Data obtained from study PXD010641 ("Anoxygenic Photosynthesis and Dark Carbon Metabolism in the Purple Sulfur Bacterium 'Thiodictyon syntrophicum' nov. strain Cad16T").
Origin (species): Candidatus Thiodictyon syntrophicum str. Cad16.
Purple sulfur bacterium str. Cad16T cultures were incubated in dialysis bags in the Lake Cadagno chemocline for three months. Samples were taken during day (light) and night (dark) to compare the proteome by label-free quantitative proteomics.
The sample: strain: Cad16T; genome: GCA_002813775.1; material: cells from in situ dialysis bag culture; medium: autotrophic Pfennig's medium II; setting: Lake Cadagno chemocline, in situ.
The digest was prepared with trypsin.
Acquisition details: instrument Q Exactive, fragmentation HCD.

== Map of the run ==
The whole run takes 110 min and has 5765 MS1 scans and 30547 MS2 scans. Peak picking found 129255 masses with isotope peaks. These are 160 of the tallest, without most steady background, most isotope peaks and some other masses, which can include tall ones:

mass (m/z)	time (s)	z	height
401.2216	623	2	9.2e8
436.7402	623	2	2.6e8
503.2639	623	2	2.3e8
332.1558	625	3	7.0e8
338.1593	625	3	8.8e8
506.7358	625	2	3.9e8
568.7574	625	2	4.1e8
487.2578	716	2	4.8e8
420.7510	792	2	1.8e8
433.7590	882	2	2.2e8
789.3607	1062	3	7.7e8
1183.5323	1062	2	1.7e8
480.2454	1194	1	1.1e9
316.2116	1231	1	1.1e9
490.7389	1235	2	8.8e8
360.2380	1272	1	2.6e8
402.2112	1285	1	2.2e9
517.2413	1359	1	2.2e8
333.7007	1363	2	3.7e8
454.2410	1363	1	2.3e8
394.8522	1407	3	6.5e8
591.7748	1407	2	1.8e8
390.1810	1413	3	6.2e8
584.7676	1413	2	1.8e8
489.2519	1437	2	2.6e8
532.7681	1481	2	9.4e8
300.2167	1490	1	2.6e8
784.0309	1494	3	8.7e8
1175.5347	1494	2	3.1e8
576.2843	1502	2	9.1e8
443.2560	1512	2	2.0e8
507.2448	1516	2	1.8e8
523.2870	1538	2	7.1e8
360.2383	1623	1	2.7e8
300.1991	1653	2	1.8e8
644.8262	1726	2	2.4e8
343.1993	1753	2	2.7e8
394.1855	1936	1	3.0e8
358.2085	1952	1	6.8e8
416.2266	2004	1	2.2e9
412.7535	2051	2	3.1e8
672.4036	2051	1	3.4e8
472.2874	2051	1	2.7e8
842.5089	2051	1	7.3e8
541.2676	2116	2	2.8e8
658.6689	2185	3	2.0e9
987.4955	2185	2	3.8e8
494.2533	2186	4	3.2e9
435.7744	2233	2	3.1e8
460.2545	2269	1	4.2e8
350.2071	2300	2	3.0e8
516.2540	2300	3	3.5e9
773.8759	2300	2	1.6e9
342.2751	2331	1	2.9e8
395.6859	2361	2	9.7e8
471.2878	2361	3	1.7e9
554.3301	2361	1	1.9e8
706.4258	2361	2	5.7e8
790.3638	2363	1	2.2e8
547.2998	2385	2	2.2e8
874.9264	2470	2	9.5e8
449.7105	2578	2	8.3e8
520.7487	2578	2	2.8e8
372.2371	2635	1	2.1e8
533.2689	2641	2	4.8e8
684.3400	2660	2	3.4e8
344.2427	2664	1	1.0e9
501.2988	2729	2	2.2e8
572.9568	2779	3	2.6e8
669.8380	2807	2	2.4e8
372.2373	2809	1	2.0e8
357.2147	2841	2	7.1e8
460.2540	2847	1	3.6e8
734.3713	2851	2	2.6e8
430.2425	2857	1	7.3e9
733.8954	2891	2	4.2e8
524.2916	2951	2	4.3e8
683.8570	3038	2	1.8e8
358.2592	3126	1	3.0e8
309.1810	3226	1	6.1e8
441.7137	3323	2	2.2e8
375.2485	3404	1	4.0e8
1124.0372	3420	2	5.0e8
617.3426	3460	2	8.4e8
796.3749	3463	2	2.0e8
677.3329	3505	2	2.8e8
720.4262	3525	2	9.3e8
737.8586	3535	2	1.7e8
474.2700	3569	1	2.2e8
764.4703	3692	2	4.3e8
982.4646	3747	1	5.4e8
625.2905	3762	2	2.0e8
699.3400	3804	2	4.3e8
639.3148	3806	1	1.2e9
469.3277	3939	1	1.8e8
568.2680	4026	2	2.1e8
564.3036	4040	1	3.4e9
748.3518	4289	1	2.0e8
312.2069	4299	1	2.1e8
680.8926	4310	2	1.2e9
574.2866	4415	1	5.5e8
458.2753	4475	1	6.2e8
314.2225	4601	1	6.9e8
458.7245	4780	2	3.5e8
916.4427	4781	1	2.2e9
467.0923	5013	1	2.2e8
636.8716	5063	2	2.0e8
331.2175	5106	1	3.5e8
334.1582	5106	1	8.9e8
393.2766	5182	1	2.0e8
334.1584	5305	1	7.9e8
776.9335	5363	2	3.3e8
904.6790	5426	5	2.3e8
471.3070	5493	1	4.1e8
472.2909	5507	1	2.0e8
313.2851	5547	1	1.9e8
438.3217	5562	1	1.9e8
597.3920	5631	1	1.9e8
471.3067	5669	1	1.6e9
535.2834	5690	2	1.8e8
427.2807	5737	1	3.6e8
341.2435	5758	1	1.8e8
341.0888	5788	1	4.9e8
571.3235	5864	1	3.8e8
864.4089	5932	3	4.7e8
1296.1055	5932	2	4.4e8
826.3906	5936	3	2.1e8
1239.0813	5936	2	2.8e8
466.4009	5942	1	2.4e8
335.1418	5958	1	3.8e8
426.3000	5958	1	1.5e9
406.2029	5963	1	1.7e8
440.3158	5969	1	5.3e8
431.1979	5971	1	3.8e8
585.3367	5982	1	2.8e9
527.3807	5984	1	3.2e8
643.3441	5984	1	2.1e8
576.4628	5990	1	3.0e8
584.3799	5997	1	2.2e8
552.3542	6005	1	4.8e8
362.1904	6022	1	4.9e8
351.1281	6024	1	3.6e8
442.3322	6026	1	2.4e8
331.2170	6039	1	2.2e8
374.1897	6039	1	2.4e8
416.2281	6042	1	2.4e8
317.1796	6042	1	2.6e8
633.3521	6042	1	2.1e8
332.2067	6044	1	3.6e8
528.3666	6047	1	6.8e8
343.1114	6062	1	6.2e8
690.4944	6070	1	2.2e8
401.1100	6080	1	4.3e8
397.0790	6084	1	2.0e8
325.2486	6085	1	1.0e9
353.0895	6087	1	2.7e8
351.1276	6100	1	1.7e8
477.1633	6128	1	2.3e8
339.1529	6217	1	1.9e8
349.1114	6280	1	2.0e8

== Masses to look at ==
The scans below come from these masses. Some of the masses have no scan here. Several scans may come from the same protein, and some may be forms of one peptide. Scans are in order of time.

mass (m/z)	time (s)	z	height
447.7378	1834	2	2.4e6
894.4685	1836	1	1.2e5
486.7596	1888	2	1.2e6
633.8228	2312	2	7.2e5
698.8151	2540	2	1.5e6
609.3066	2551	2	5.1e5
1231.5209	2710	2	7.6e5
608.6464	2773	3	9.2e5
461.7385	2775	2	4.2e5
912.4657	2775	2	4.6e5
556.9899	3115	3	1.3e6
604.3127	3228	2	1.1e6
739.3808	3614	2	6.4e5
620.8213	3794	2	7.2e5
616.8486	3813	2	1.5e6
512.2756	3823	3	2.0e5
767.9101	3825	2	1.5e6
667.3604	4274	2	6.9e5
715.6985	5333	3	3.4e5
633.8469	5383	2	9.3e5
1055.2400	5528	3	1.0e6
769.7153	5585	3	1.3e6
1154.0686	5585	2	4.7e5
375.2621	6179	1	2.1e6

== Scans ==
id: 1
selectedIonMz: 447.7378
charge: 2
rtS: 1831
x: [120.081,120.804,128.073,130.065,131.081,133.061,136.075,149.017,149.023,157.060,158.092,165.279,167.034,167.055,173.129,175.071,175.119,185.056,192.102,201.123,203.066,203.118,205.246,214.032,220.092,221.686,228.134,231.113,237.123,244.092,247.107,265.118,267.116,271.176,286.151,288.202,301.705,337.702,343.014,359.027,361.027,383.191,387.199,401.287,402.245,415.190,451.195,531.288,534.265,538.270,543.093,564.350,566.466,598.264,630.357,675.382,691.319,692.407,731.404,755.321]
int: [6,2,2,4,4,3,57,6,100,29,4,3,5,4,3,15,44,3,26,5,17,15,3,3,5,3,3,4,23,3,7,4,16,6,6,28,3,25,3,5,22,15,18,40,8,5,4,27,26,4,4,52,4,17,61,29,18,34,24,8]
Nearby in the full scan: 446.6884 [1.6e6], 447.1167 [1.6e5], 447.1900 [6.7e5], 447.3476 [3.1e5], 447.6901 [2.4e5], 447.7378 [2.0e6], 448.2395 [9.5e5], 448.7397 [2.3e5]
What it could be: {"YTVELNR": "85%", "anything else": "15%"}
Protein: Uncharacterized protein (THSYN_30890, A0A2K8UII3, Candidatus Thiodictyon)
Peak annotations:
175.119	y1+
402.245	y3+
531.288	y4+
630.357	y5+
731.404	y6+
265.118	b2+
158.092	y1-NH3+
247.107	b2-H2O+
237.123	a2+
136.075	immonium Y

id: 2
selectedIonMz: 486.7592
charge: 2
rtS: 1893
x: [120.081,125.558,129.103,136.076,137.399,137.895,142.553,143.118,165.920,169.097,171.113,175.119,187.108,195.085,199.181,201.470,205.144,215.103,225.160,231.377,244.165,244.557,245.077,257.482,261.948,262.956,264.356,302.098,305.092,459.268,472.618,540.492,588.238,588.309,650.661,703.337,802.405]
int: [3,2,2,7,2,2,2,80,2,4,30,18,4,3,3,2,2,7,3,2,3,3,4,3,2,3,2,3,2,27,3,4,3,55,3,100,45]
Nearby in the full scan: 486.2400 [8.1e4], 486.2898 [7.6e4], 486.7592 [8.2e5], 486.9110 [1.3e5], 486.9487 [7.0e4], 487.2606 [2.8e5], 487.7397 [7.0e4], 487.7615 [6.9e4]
What it could be: {"GIVDEANVR": "99%"}
Protein: Metallo-beta-lactamase domain-containing protein (THSYN_06260, A0A2K8UGS1, Candidatus Thiodictyon)
Peak annotations:
175.119	y1+
459.268	y4+
588.309	y5+
703.337	y6+
802.405	y7+
171.113	b2+
143.118	a2+
187.108	internal VD-CO
215.103	internal VD
245.077	internal DE

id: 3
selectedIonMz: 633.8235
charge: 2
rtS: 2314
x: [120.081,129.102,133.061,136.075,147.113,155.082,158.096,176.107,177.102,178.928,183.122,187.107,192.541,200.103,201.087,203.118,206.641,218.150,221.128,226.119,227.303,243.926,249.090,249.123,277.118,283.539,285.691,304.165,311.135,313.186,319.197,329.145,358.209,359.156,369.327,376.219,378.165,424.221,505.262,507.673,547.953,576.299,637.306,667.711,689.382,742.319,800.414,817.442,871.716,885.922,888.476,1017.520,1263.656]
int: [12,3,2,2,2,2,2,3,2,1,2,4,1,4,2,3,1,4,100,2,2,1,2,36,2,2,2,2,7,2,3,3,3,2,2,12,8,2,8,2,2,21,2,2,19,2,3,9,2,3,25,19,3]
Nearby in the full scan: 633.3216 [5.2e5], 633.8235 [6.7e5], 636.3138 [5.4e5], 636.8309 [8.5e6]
What it could be: {"TFEAQIAEGTAK via the M+1 peak": "99%"}
Protein: Metallo-beta-lactamase domain-containing protein (THSYN_06260, A0A2K8UGS1, Candidatus Thiodictyon)
Peak annotations:
147.113	y1+
218.150	y2+
319.197	y3+
376.219	y4+
505.262	y5+
576.299	y6+
689.382	y7+
817.442	y8+
888.476	y9+
1017.520	y10+
249.123	b2+
378.165	b3+
129.102	y1-H2O+
358.209	y4-H2O+
800.414	y8-NH3+
221.128	a2+
200.103	internal AQ
201.087	internal EA
277.118	internal FE
311.135	internal EAQ-H2O
313.186	internal AQI
329.145	internal EAQ
359.156	internal AEGT
120.081	immonium F

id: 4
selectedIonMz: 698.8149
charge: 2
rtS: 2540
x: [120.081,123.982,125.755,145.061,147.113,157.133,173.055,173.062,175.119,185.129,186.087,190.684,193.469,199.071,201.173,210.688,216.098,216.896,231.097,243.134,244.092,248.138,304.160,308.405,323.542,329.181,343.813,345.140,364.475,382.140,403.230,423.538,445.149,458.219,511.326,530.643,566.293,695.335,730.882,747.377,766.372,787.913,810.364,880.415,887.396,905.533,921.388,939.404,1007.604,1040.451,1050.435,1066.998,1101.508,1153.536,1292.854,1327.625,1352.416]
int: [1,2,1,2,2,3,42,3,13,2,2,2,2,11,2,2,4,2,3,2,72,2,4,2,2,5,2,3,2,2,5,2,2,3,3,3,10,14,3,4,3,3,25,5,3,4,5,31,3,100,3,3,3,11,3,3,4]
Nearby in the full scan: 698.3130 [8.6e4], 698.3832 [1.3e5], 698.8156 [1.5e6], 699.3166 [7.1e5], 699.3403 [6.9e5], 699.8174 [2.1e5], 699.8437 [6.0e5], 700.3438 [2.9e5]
What it could be: {"DGAITEDEYVER": "99%"}
Protein: EF-hand domain-containing protein (THSYN_00735, A0A2K8U218, Candidatus Thiodictyon)
Peak annotations:
175.119	y1+
304.160	y2+
403.230	y3+
566.293	y4+
695.335	y5+
810.364	y6+
939.404	y7+
1040.451	y8+
1153.536	y9+
173.055	b2+
244.092	b3+
458.219	b5+
921.388	y7-H2O+
145.061	a2+
216.098	a3+
157.133	internal AI-CO
185.129	internal AI
231.097	internal TE

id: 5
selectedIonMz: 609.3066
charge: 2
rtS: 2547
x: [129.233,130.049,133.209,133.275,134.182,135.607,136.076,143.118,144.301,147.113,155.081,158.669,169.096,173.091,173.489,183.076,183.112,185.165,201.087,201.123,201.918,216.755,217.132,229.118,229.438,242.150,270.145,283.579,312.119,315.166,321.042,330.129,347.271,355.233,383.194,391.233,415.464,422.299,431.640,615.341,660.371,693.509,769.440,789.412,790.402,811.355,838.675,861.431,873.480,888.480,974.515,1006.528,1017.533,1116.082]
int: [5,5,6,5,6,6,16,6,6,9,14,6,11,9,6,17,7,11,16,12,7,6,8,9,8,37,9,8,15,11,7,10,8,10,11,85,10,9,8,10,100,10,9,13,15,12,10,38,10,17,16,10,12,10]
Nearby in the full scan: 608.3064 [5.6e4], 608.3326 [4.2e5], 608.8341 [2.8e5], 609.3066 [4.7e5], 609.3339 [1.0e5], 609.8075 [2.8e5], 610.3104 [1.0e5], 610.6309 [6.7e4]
What it could be: {"EAEVEPATPFK": "99%"}
Protein: Metallo-beta-lactamase domain-containing protein (THSYN_06260, A0A2K8UGS1, Candidatus Thiodictyon)
Peak annotations:
147.113	y1+
391.233	y3+
660.371	y6+
789.412	y7+
888.480	y8+
1017.533	y9+
201.087	b2+
330.129	b3+
183.076	b2-H2O+
312.119	b3-H2O+
173.091	a2+
169.096	internal PA
201.123	internal EV-CO
229.118	internal EV
270.145	internal PAT

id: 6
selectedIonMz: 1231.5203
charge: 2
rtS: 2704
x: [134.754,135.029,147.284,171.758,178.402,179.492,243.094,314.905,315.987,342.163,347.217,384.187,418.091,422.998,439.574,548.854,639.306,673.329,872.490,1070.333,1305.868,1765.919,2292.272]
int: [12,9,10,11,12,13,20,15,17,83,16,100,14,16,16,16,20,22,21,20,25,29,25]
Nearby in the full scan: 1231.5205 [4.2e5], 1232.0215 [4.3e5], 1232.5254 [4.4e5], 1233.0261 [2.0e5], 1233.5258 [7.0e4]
What it could be: none found

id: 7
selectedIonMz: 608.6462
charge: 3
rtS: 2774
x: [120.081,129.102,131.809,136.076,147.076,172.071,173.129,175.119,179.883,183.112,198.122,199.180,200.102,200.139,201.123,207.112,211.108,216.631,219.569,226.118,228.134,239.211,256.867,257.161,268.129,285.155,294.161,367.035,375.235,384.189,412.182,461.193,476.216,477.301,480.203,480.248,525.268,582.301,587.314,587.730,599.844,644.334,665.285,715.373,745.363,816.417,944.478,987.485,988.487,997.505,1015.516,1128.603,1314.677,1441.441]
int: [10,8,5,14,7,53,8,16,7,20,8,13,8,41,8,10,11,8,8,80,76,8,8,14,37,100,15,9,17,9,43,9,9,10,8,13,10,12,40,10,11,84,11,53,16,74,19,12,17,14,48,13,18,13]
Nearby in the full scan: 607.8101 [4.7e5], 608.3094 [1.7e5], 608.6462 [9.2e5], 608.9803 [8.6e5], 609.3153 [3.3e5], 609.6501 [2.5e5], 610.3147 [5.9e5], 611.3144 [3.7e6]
What it could be: {"NGIPQGEIAQTAGPDTVR": "99%"}
Protein: Metallo-beta-lactamase domain-containing protein (THSYN_06260, A0A2K8UGS1, Candidatus Thiodictyon)
Peak annotations:
175.119	y1+
375.235	y3+
587.314	y5+
294.161	y5++
644.334	y6+
715.373	y7+
816.417	y8+
944.478	y9+
1015.516	y10+
1128.603	y11+
172.071	b2+
285.155	b3+
997.505	y10-H2O+
268.129	b3-NH3+
257.161	a3+
173.129	internal TV-CO
183.112	internal TV-H2O
198.122	internal PQ-CO
200.102	internal AQ
201.123	internal TV
226.118	internal PQ
412.182	internal PQGE
525.268	internal PQGEI

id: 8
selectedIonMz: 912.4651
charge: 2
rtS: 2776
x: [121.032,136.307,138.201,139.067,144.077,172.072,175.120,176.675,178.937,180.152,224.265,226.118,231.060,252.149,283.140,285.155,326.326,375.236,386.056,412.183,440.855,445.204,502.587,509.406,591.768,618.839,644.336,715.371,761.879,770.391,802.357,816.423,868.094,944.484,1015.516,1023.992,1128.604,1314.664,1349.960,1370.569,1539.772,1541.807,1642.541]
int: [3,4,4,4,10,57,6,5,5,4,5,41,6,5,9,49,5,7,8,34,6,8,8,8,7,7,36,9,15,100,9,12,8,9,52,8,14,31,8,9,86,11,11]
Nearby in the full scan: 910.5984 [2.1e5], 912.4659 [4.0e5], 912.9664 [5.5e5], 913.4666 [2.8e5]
The same neutral mass as scan 7, at another charge and at about the same time. Recurring here: that scan's y1+, y3+, y6+, y7+, y8+, y9+, y10+ and y11+.
What it could be: {"NGIPQGEIAQTAGPDTVR": "99%"}
Protein: Metallo-beta-lactamase domain-containing protein (THSYN_06260, A0A2K8UGS1, Candidatus Thiodictyon)
Peak annotations:
175.120	y1+
375.236	y3+
644.336	y6+
715.371	y7+
816.423	y8+
944.484	y9+
1015.516	y10+
1128.604	y11+
1314.664	y13+
1539.772	y15+
770.391	y15++
172.072	b2+
285.155	b3+
761.879	y15-NH3++
144.077	a2+
226.118	internal PQ
283.140	internal PQG
412.183	internal PQGE

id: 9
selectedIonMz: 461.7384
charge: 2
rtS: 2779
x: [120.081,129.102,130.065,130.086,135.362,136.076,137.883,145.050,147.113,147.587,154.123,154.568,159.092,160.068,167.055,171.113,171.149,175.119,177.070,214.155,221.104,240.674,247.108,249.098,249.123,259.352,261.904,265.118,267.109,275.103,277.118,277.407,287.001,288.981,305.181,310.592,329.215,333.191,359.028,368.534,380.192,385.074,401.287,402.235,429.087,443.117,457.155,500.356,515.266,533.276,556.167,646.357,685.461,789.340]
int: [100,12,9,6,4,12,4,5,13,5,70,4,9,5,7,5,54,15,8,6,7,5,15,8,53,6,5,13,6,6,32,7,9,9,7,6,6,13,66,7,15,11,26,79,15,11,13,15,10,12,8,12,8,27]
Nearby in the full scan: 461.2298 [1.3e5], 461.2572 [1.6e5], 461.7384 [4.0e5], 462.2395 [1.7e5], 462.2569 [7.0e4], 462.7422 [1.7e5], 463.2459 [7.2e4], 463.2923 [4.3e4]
What it could be: {"FEIMPGTK": "90%"}
Protein: Metallo-beta-lactamase domain-containing protein (THSYN_06260, A0A2K8UGS1, Candidatus Thiodictyon)
Peak annotations:
147.113	y1+
305.181	y3+
402.235	y4+
533.276	y5+
646.357	y6+
277.118	b2+
129.102	y1-H2O+
130.086	y1-NH3+
515.266	y5-H2O+
249.123	a2+
120.081	immonium F

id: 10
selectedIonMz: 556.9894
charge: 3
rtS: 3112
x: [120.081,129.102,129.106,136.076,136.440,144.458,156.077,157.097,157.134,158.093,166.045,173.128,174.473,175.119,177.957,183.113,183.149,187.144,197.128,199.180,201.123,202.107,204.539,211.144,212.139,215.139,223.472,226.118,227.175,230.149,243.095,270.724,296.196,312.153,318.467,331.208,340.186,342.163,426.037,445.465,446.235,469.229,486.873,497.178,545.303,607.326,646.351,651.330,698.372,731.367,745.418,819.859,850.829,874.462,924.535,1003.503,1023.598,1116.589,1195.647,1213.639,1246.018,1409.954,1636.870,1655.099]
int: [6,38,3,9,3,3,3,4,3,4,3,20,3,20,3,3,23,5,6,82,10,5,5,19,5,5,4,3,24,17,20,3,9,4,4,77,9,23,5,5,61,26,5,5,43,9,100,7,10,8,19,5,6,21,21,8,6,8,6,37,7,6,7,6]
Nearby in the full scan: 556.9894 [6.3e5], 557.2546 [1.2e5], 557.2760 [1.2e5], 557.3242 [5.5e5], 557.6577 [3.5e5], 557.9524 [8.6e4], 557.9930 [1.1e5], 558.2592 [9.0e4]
What it could be: {"LITKPIEEVTVDGVR": "99%"}
Protein: Metallo-beta-lactamase domain-containing protein (THSYN_06260, A0A2K8UGS1, Candidatus Thiodictyon)
Peak annotations:
175.119	y1+
331.208	y3+
446.235	y4+
545.303	y5+
646.351	y6+
745.418	y7+
874.462	y8+
1003.503	y9+
1116.589	y10+
1213.639	y11+
607.326	y11++
227.175	b2+
924.535	b8+
1023.598	b9+
158.093	y1-NH3+
199.180	a2+
129.102	internal GV-CO
157.097	internal GV
173.128	internal VT-CO
183.113	internal VT-H2O
183.149	internal PI-CO
187.144	internal IT-CO
197.128	internal IT-H2O
201.123	internal VT
211.144	internal PI
212.139	internal TK-H2O
215.139	internal IT
230.149	internal TK
340.186	internal PIE
469.229	internal PIEE

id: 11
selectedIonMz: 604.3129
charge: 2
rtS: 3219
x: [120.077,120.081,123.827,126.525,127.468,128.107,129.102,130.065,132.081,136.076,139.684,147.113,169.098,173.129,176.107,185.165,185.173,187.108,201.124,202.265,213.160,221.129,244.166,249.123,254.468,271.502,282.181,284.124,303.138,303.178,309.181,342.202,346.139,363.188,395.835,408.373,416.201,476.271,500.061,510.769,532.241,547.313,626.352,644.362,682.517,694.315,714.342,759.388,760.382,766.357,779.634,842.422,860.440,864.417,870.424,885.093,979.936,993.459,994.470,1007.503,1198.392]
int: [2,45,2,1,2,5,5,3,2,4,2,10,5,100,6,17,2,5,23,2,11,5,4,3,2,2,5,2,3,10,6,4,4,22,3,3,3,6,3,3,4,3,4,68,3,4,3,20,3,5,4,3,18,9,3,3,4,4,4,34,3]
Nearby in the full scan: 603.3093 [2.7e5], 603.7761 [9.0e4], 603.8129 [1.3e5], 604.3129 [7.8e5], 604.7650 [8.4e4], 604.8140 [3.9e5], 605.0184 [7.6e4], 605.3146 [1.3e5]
What it could be: {"SIFTDPAISEK": "99%"}
Protein: EF-hand domain-containing protein (THSYN_00735, A0A2K8U218, Candidatus Thiodictyon)
Peak annotations:
147.113	y1+
363.188	y3+
476.271	y4+
547.313	y5+
644.362	y6+
759.388	y7+
860.440	y8+
1007.503	y9+
201.124	b2+
129.102	y1-H2O+
626.352	y6-H2O+
842.422	y8-H2O+
714.342	b7-H2O+
173.129	a2+
169.098	internal PA
221.129	internal FT-CO
249.123	internal FT
282.181	internal PAI
284.124	internal DPA
120.081	immonium F

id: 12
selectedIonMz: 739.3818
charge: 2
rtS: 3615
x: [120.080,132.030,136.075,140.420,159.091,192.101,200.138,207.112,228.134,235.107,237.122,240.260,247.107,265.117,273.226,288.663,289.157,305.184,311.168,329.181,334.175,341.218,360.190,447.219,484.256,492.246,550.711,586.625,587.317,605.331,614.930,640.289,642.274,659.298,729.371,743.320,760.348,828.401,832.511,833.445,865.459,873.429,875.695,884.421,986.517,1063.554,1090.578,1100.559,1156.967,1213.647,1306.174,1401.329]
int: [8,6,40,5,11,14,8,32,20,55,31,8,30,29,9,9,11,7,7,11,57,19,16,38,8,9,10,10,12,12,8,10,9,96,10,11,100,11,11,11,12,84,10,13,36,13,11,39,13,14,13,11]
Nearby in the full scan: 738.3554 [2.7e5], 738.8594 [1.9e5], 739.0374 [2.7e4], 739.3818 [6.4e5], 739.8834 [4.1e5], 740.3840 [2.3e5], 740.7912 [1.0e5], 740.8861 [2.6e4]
What it could be: {"YTINLITPDNGEK": "99%"}
Protein: Metallo-beta-lactamase domain-containing protein (THSYN_06260, A0A2K8UGS1, Candidatus Thiodictyon)
Peak annotations:
447.219	y4+
659.298	y6+
760.348	y7+
873.429	y8+
986.517	y9+
1100.559	y10+
1213.647	y11+
265.117	b2+
492.246	b4+
605.331	b5+
642.274	y6-NH3+
743.320	y7-NH3+
247.107	b2-H2O+
360.190	b3-H2O+
587.317	b5-H2O+
237.122	a2+
200.138	internal IN-CO
228.134	internal IN
329.181	internal TIN
341.218	internal INL
136.075	immonium Y

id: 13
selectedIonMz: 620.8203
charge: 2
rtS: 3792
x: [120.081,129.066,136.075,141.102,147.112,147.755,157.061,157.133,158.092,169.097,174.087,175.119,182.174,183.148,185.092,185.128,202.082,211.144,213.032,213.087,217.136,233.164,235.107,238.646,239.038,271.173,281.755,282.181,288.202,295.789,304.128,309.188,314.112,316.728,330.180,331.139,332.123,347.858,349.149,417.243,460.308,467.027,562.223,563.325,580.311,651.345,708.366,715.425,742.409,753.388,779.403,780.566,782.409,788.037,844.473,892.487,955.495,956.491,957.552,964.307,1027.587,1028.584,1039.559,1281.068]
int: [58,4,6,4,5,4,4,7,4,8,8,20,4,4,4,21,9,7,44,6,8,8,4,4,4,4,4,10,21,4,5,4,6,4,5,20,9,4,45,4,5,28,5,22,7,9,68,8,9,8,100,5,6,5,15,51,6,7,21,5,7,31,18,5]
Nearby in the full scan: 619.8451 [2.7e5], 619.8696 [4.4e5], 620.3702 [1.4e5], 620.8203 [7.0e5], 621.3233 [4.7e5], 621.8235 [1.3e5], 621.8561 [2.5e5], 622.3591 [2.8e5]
What it could be: {"NSFLAGAYELR": "99%"}
Protein: Metallo-beta-lactamase domain-containing protein (THSYN_06260, A0A2K8UGS1, Candidatus Thiodictyon)
Peak annotations:
175.119	y1+
288.202	y2+
417.243	y3+
580.311	y4+
651.345	y5+
708.366	y6+
779.403	y7+
892.487	y8+
1039.559	y9+
202.082	b2+
349.149	b3+
158.092	y1-NH3+
271.173	y2-NH3+
331.139	b3-H2O+
332.123	b3-NH3+
174.087	a2+
129.066	internal AG
157.133	internal LA-CO
185.128	internal LA
235.107	internal SF
120.081	immonium F
136.075	immonium Y

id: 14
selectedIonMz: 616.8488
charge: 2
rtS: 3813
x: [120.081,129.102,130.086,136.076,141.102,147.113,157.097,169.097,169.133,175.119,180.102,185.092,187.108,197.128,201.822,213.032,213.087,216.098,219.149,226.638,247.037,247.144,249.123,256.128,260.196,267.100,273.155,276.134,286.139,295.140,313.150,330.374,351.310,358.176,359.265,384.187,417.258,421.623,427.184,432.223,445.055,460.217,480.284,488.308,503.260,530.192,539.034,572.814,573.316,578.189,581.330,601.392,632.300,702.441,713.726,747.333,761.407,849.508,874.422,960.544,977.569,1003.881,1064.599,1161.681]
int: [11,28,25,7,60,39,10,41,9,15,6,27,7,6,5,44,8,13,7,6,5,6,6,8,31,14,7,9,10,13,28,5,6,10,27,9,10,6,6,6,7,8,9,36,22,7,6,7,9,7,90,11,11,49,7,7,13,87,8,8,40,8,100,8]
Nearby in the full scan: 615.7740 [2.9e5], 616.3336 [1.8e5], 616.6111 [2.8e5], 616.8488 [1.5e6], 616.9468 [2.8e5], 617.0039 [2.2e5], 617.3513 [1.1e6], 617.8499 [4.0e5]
What it could be: {"APSQFTIEVLK": "99%"}
Protein: Metallo-beta-lactamase domain-containing protein (THSYN_06260, A0A2K8UGS1, Candidatus Thiodictyon)
Peak annotations:
147.113	y1+
260.196	y2+
359.265	y3+
488.308	y4+
601.392	y5+
702.441	y6+
849.508	y7+
977.569	y8+
1064.599	y9+
581.330	y10++
169.097	b2+
256.128	b3+
384.187	b4+
632.300	b6+
129.102	y1-H2O+
130.086	y1-NH3+
960.544	y8-NH3+
480.284	y8-H2O++
572.814	y10-NH3++
141.102	a2+
157.097	internal PS-CO
185.092	internal PS
216.098	internal SQ
249.123	internal FT
276.134	internal QF
295.140	internal PSQ-H2O
313.150	internal PSQ
460.217	internal PSQF
120.081	immonium F
573.316	y10-NH3++ isotope

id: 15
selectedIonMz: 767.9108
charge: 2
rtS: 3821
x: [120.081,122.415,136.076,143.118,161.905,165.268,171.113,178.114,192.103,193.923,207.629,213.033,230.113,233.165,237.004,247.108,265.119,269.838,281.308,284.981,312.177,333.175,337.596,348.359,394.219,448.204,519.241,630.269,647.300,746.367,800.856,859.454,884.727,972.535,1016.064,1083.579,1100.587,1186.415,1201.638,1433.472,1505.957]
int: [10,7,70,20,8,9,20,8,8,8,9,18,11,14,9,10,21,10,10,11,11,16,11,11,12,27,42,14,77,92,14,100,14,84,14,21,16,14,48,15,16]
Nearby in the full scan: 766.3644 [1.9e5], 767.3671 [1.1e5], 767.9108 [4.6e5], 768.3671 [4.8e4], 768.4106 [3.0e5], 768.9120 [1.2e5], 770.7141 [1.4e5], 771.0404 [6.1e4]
What it could be: {"AVYTQLLVQADADK": "99%"}
Protein: EF-hand domain-containing protein (THSYN_00735, A0A2K8U218, Candidatus Thiodictyon)
Peak annotations:
333.175	y3+
448.204	y4+
519.241	y5+
647.300	y6+
746.367	y7+
859.454	y8+
972.535	y9+
1100.587	y10+
1201.638	y11+
171.113	b2+
630.269	y6-NH3+
1083.579	y10-NH3+
143.118	a2+
230.113	internal TQ
247.108	internal YT-H2O
265.119	internal YT
136.076	immonium Y

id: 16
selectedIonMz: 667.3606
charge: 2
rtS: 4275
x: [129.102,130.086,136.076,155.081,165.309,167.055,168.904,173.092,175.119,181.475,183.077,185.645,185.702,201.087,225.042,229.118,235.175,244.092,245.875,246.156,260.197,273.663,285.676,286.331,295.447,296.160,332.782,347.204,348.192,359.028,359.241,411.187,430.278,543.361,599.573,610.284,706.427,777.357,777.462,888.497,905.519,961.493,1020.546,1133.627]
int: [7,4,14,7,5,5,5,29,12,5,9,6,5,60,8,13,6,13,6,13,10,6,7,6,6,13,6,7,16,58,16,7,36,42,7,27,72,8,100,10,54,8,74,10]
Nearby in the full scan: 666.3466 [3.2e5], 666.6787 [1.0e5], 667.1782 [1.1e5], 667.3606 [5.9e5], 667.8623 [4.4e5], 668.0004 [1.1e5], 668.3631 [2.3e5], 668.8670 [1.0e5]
What it could be: {"EALDQAYLALAR": "99%"}
Protein: Uncharacterized protein (THSYN_30890, A0A2K8UII3, Candidatus Thiodictyon)
Peak annotations:
175.119	y1+
246.156	y2+
359.241	y3+
430.278	y4+
543.361	y5+
706.427	y6+
777.462	y7+
905.519	y8+
1020.546	y9+
1133.627	y10+
201.087	b2+
888.497	y8-NH3+
183.077	b2-H2O+
296.160	b3-H2O+
411.187	b4-H2O+
610.284	b6-H2O+
173.092	a2+
229.118	internal LD
244.092	internal DQ
348.192	internal AYL
136.076	immonium Y

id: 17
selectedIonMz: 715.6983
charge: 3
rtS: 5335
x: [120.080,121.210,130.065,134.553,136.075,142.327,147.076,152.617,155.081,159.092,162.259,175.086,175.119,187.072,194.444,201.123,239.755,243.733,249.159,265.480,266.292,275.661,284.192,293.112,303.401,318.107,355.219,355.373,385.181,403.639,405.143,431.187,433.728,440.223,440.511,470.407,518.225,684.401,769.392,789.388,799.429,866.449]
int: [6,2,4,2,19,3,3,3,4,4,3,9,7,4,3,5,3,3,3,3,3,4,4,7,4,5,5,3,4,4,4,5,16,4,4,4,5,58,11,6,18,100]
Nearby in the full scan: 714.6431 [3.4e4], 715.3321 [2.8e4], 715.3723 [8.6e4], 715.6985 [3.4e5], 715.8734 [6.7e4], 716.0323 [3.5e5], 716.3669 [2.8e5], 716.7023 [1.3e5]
What it could be: {"LNNNYGLYEVVPGFYQVR": "60%", "anything else": "40%"}
Protein: Metallo-beta-lactamase domain-containing protein (THSYN_06260, A0A2K8UGS1, Candidatus Thiodictyon), if the peptide is right
Peak annotations:
175.119	y1+
769.392	y6+
866.449	y7+
433.728	y7++
789.388	b7+
155.081	internal PG
293.112	internal YE
120.080	immonium F
136.075	immonium Y

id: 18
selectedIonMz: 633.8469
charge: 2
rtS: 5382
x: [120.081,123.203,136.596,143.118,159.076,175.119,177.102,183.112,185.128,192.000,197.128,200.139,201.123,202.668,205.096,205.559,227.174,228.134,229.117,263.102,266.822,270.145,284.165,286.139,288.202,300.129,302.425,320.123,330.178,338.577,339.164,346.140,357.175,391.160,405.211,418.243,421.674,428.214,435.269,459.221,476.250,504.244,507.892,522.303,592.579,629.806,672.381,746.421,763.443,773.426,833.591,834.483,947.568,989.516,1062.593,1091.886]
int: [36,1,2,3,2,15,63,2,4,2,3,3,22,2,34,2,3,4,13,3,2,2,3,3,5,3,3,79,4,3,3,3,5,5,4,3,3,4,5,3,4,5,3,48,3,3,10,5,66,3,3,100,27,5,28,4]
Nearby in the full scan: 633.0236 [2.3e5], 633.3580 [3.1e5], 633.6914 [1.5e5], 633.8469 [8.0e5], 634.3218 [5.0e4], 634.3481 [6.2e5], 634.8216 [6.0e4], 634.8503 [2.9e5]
What it could be: {"GFDLAQISFIR": "99%"}
Protein: Metallo-beta-lactamase domain-containing protein (THSYN_06260, A0A2K8UGS1, Candidatus Thiodictyon)
Peak annotations:
175.119	y1+
288.202	y2+
435.269	y3+
522.303	y4+
763.443	y6+
834.483	y7+
947.568	y8+
1062.593	y9+
205.096	b2+
320.123	b3+
504.244	b5+
418.243	y3-NH3+
746.421	y6-NH3+
177.102	a2+
476.250	a5+
183.112	internal IS-H2O
185.128	internal LA
201.123	internal IS
229.117	internal DL
263.102	internal FD
428.214	internal DLAQ
120.081	immonium F

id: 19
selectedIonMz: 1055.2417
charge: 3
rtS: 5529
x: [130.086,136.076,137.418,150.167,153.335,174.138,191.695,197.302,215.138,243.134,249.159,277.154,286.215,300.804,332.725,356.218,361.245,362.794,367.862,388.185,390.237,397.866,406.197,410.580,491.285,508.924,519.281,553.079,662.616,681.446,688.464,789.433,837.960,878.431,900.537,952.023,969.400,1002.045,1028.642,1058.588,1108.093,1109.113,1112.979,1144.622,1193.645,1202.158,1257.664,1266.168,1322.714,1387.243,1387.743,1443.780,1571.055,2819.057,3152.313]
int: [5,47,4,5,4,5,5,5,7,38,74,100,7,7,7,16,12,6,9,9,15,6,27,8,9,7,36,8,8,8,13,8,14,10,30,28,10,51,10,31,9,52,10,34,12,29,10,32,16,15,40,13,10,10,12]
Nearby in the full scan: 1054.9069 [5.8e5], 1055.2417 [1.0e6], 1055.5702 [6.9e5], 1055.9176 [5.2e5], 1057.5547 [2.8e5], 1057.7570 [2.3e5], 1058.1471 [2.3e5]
What it could be: {"YLIELENATLTNIQGFQADKPDLTLTIK via the M+1 peak": "90%"}
Protein: Metallo-beta-lactamase domain-containing protein (THSYN_06260, A0A2K8UGS1, Candidatus Thiodictyon)
Peak annotations:
361.245	y3+
688.464	y6+
900.537	y8+
1028.642	y9+
837.960	y15++
1002.045	y18++
1058.588	y19++
1109.113	y20++
1144.622	y21++
1266.168	y23++
1322.714	y24++
1387.243	y25++
1443.780	y26++
277.154	b2+
390.237	b3+
519.281	b4+
130.086	y1-NH3+
1257.664	y23-NH3++
249.159	a2+
491.285	a4+
215.138	internal TL
243.134	internal IE
356.218	internal LIE
136.076	immonium Y
1387.743	y25++ isotope

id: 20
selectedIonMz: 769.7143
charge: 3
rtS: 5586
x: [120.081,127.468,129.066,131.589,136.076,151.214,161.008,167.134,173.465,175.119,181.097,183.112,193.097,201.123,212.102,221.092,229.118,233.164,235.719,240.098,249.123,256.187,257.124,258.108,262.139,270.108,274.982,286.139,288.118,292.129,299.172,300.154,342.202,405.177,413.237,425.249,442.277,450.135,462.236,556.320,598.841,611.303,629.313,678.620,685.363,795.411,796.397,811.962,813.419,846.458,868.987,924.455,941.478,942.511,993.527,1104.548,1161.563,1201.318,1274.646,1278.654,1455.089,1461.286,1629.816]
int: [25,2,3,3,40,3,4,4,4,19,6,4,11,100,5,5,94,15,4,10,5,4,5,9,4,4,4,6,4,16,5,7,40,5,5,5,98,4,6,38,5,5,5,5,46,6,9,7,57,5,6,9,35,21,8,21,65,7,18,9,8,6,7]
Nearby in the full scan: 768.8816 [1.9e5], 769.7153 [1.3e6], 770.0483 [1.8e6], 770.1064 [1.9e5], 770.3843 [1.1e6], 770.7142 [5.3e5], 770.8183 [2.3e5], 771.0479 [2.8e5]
What it could be: {"DLLADTFEQIGYQQENPGLR": "99%"}
Protein: Metallo-beta-lactamase domain-containing protein (THSYN_06260, A0A2K8UGS1, Candidatus Thiodictyon)
Peak annotations:
175.119	y1+
442.277	y4+
556.320	y5+
685.363	y6+
813.419	y7+
941.478	y8+
1104.548	y9+
1161.563	y10+
1274.646	y11+
229.118	b2+
342.202	b3+
413.237	b4+
629.313	b6+
425.249	y4-NH3+
795.411	y7-H2O+
796.397	y7-NH3+
924.455	y8-NH3+
462.236	y8-H2O++
611.303	b6-H2O+
201.123	a2+
193.097	internal GY-CO
212.102	internal NP
221.092	internal GY
240.098	internal EQ-H2O
249.123	internal TF
257.124	internal QQ
258.108	internal EQ
270.108	internal ADT-H2O
288.118	internal ADT
292.129	internal YQ
299.172	internal QIG
300.154	internal LAD
405.177	internal FEQ
120.081	immonium F
136.076	immonium Y

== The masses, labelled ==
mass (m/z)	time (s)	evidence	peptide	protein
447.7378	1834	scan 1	YTVELNR	Uncharacterized protein (A0A2K8UII3)
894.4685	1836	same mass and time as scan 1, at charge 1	YTVELNR	Uncharacterized protein (A0A2K8UII3)
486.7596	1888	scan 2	GIVDEANVR	Metallo-beta-lactamase domain-containing protein (A0A2K8UGS1)
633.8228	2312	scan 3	TFEAQIAEGTAK via the M+1 peak	Metallo-beta-lactamase domain-containing protein (A0A2K8UGS1)
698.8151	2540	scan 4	DGAITEDEYVER	EF-hand domain-containing protein (A0A2K8U218)
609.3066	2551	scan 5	EAEVEPATPFK	Metallo-beta-lactamase domain-containing protein (A0A2K8UGS1)
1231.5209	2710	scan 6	unknown	-
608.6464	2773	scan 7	NGIPQGEIAQTAGPDTVR	Metallo-beta-lactamase domain-containing protein (A0A2K8UGS1)
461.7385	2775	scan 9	FEIMPGTK	Metallo-beta-lactamase domain-containing protein (A0A2K8UGS1)
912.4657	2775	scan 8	NGIPQGEIAQTAGPDTVR	Metallo-beta-lactamase domain-containing protein (A0A2K8UGS1)
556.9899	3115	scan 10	LITKPIEEVTVDGVR	Metallo-beta-lactamase domain-containing protein (A0A2K8UGS1)
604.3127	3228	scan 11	SIFTDPAISEK	EF-hand domain-containing protein (A0A2K8U218)
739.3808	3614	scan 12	YTINLITPDNGEK	Metallo-beta-lactamase domain-containing protein (A0A2K8UGS1)
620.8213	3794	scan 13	NSFLAGAYELR	Metallo-beta-lactamase domain-containing protein (A0A2K8UGS1)
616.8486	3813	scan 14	APSQFTIEVLK	Metallo-beta-lactamase domain-containing protein (A0A2K8UGS1)
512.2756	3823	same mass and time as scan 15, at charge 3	AVYTQLLVQADADK	EF-hand domain-containing protein (A0A2K8U218)
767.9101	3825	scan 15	AVYTQLLVQADADK	EF-hand domain-containing protein (A0A2K8U218)
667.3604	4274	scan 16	EALDQAYLALAR	Uncharacterized protein (A0A2K8UII3)
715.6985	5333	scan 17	LNNNYGLYEVVPGFYQVR (uncertain)	Metallo-beta-lactamase domain-containing protein (A0A2K8UGS1), if the peptide is right
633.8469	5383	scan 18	GFDLAQISFIR	Metallo-beta-lactamase domain-containing protein (A0A2K8UGS1)
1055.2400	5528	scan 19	YLIELENATLTNIQGFQADKPDLTLTIK via the M+1 peak	Metallo-beta-lactamase domain-containing protein (A0A2K8UGS1)
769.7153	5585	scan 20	DLLADTFEQIGYQQENPGLR	Metallo-beta-lactamase domain-containing protein (A0A2K8UGS1)
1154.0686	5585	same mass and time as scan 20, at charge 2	DLLADTFEQIGYQQENPGLR	Metallo-beta-lactamase domain-containing protein (A0A2K8UGS1)
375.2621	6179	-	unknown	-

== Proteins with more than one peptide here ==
- Scans 1 and 16: 2 peptides of Uncharacterized protein (THSYN_30890, A0A2K8UII3, Candidatus Thiodictyon). These scans cover residues 50-61 and 180-186 of its 205 residues.
- Scans 2, 3, 5, 7, 8, 9, 10, 12, 13, 14, 18, 19 and 20: 12 peptides of Metallo-beta-lactamase domain-containing protein (THSYN_06260, A0A2K8UGS1, Candidatus Thiodictyon). These scans cover residues 28-38, 122-132, 184-192, 260-274, 491-539, 564-604, 617-628, 650-657 and 660-670 of its 679 residues. Scan 17 may belong here too.
- Scans 4, 11 and 15: 3 peptides of EF-hand domain-containing protein (THSYN_00735, A0A2K8U218, Candidatus Thiodictyon). These scans cover residues 33-46, 57-67 and 77-88 of its 97 residues.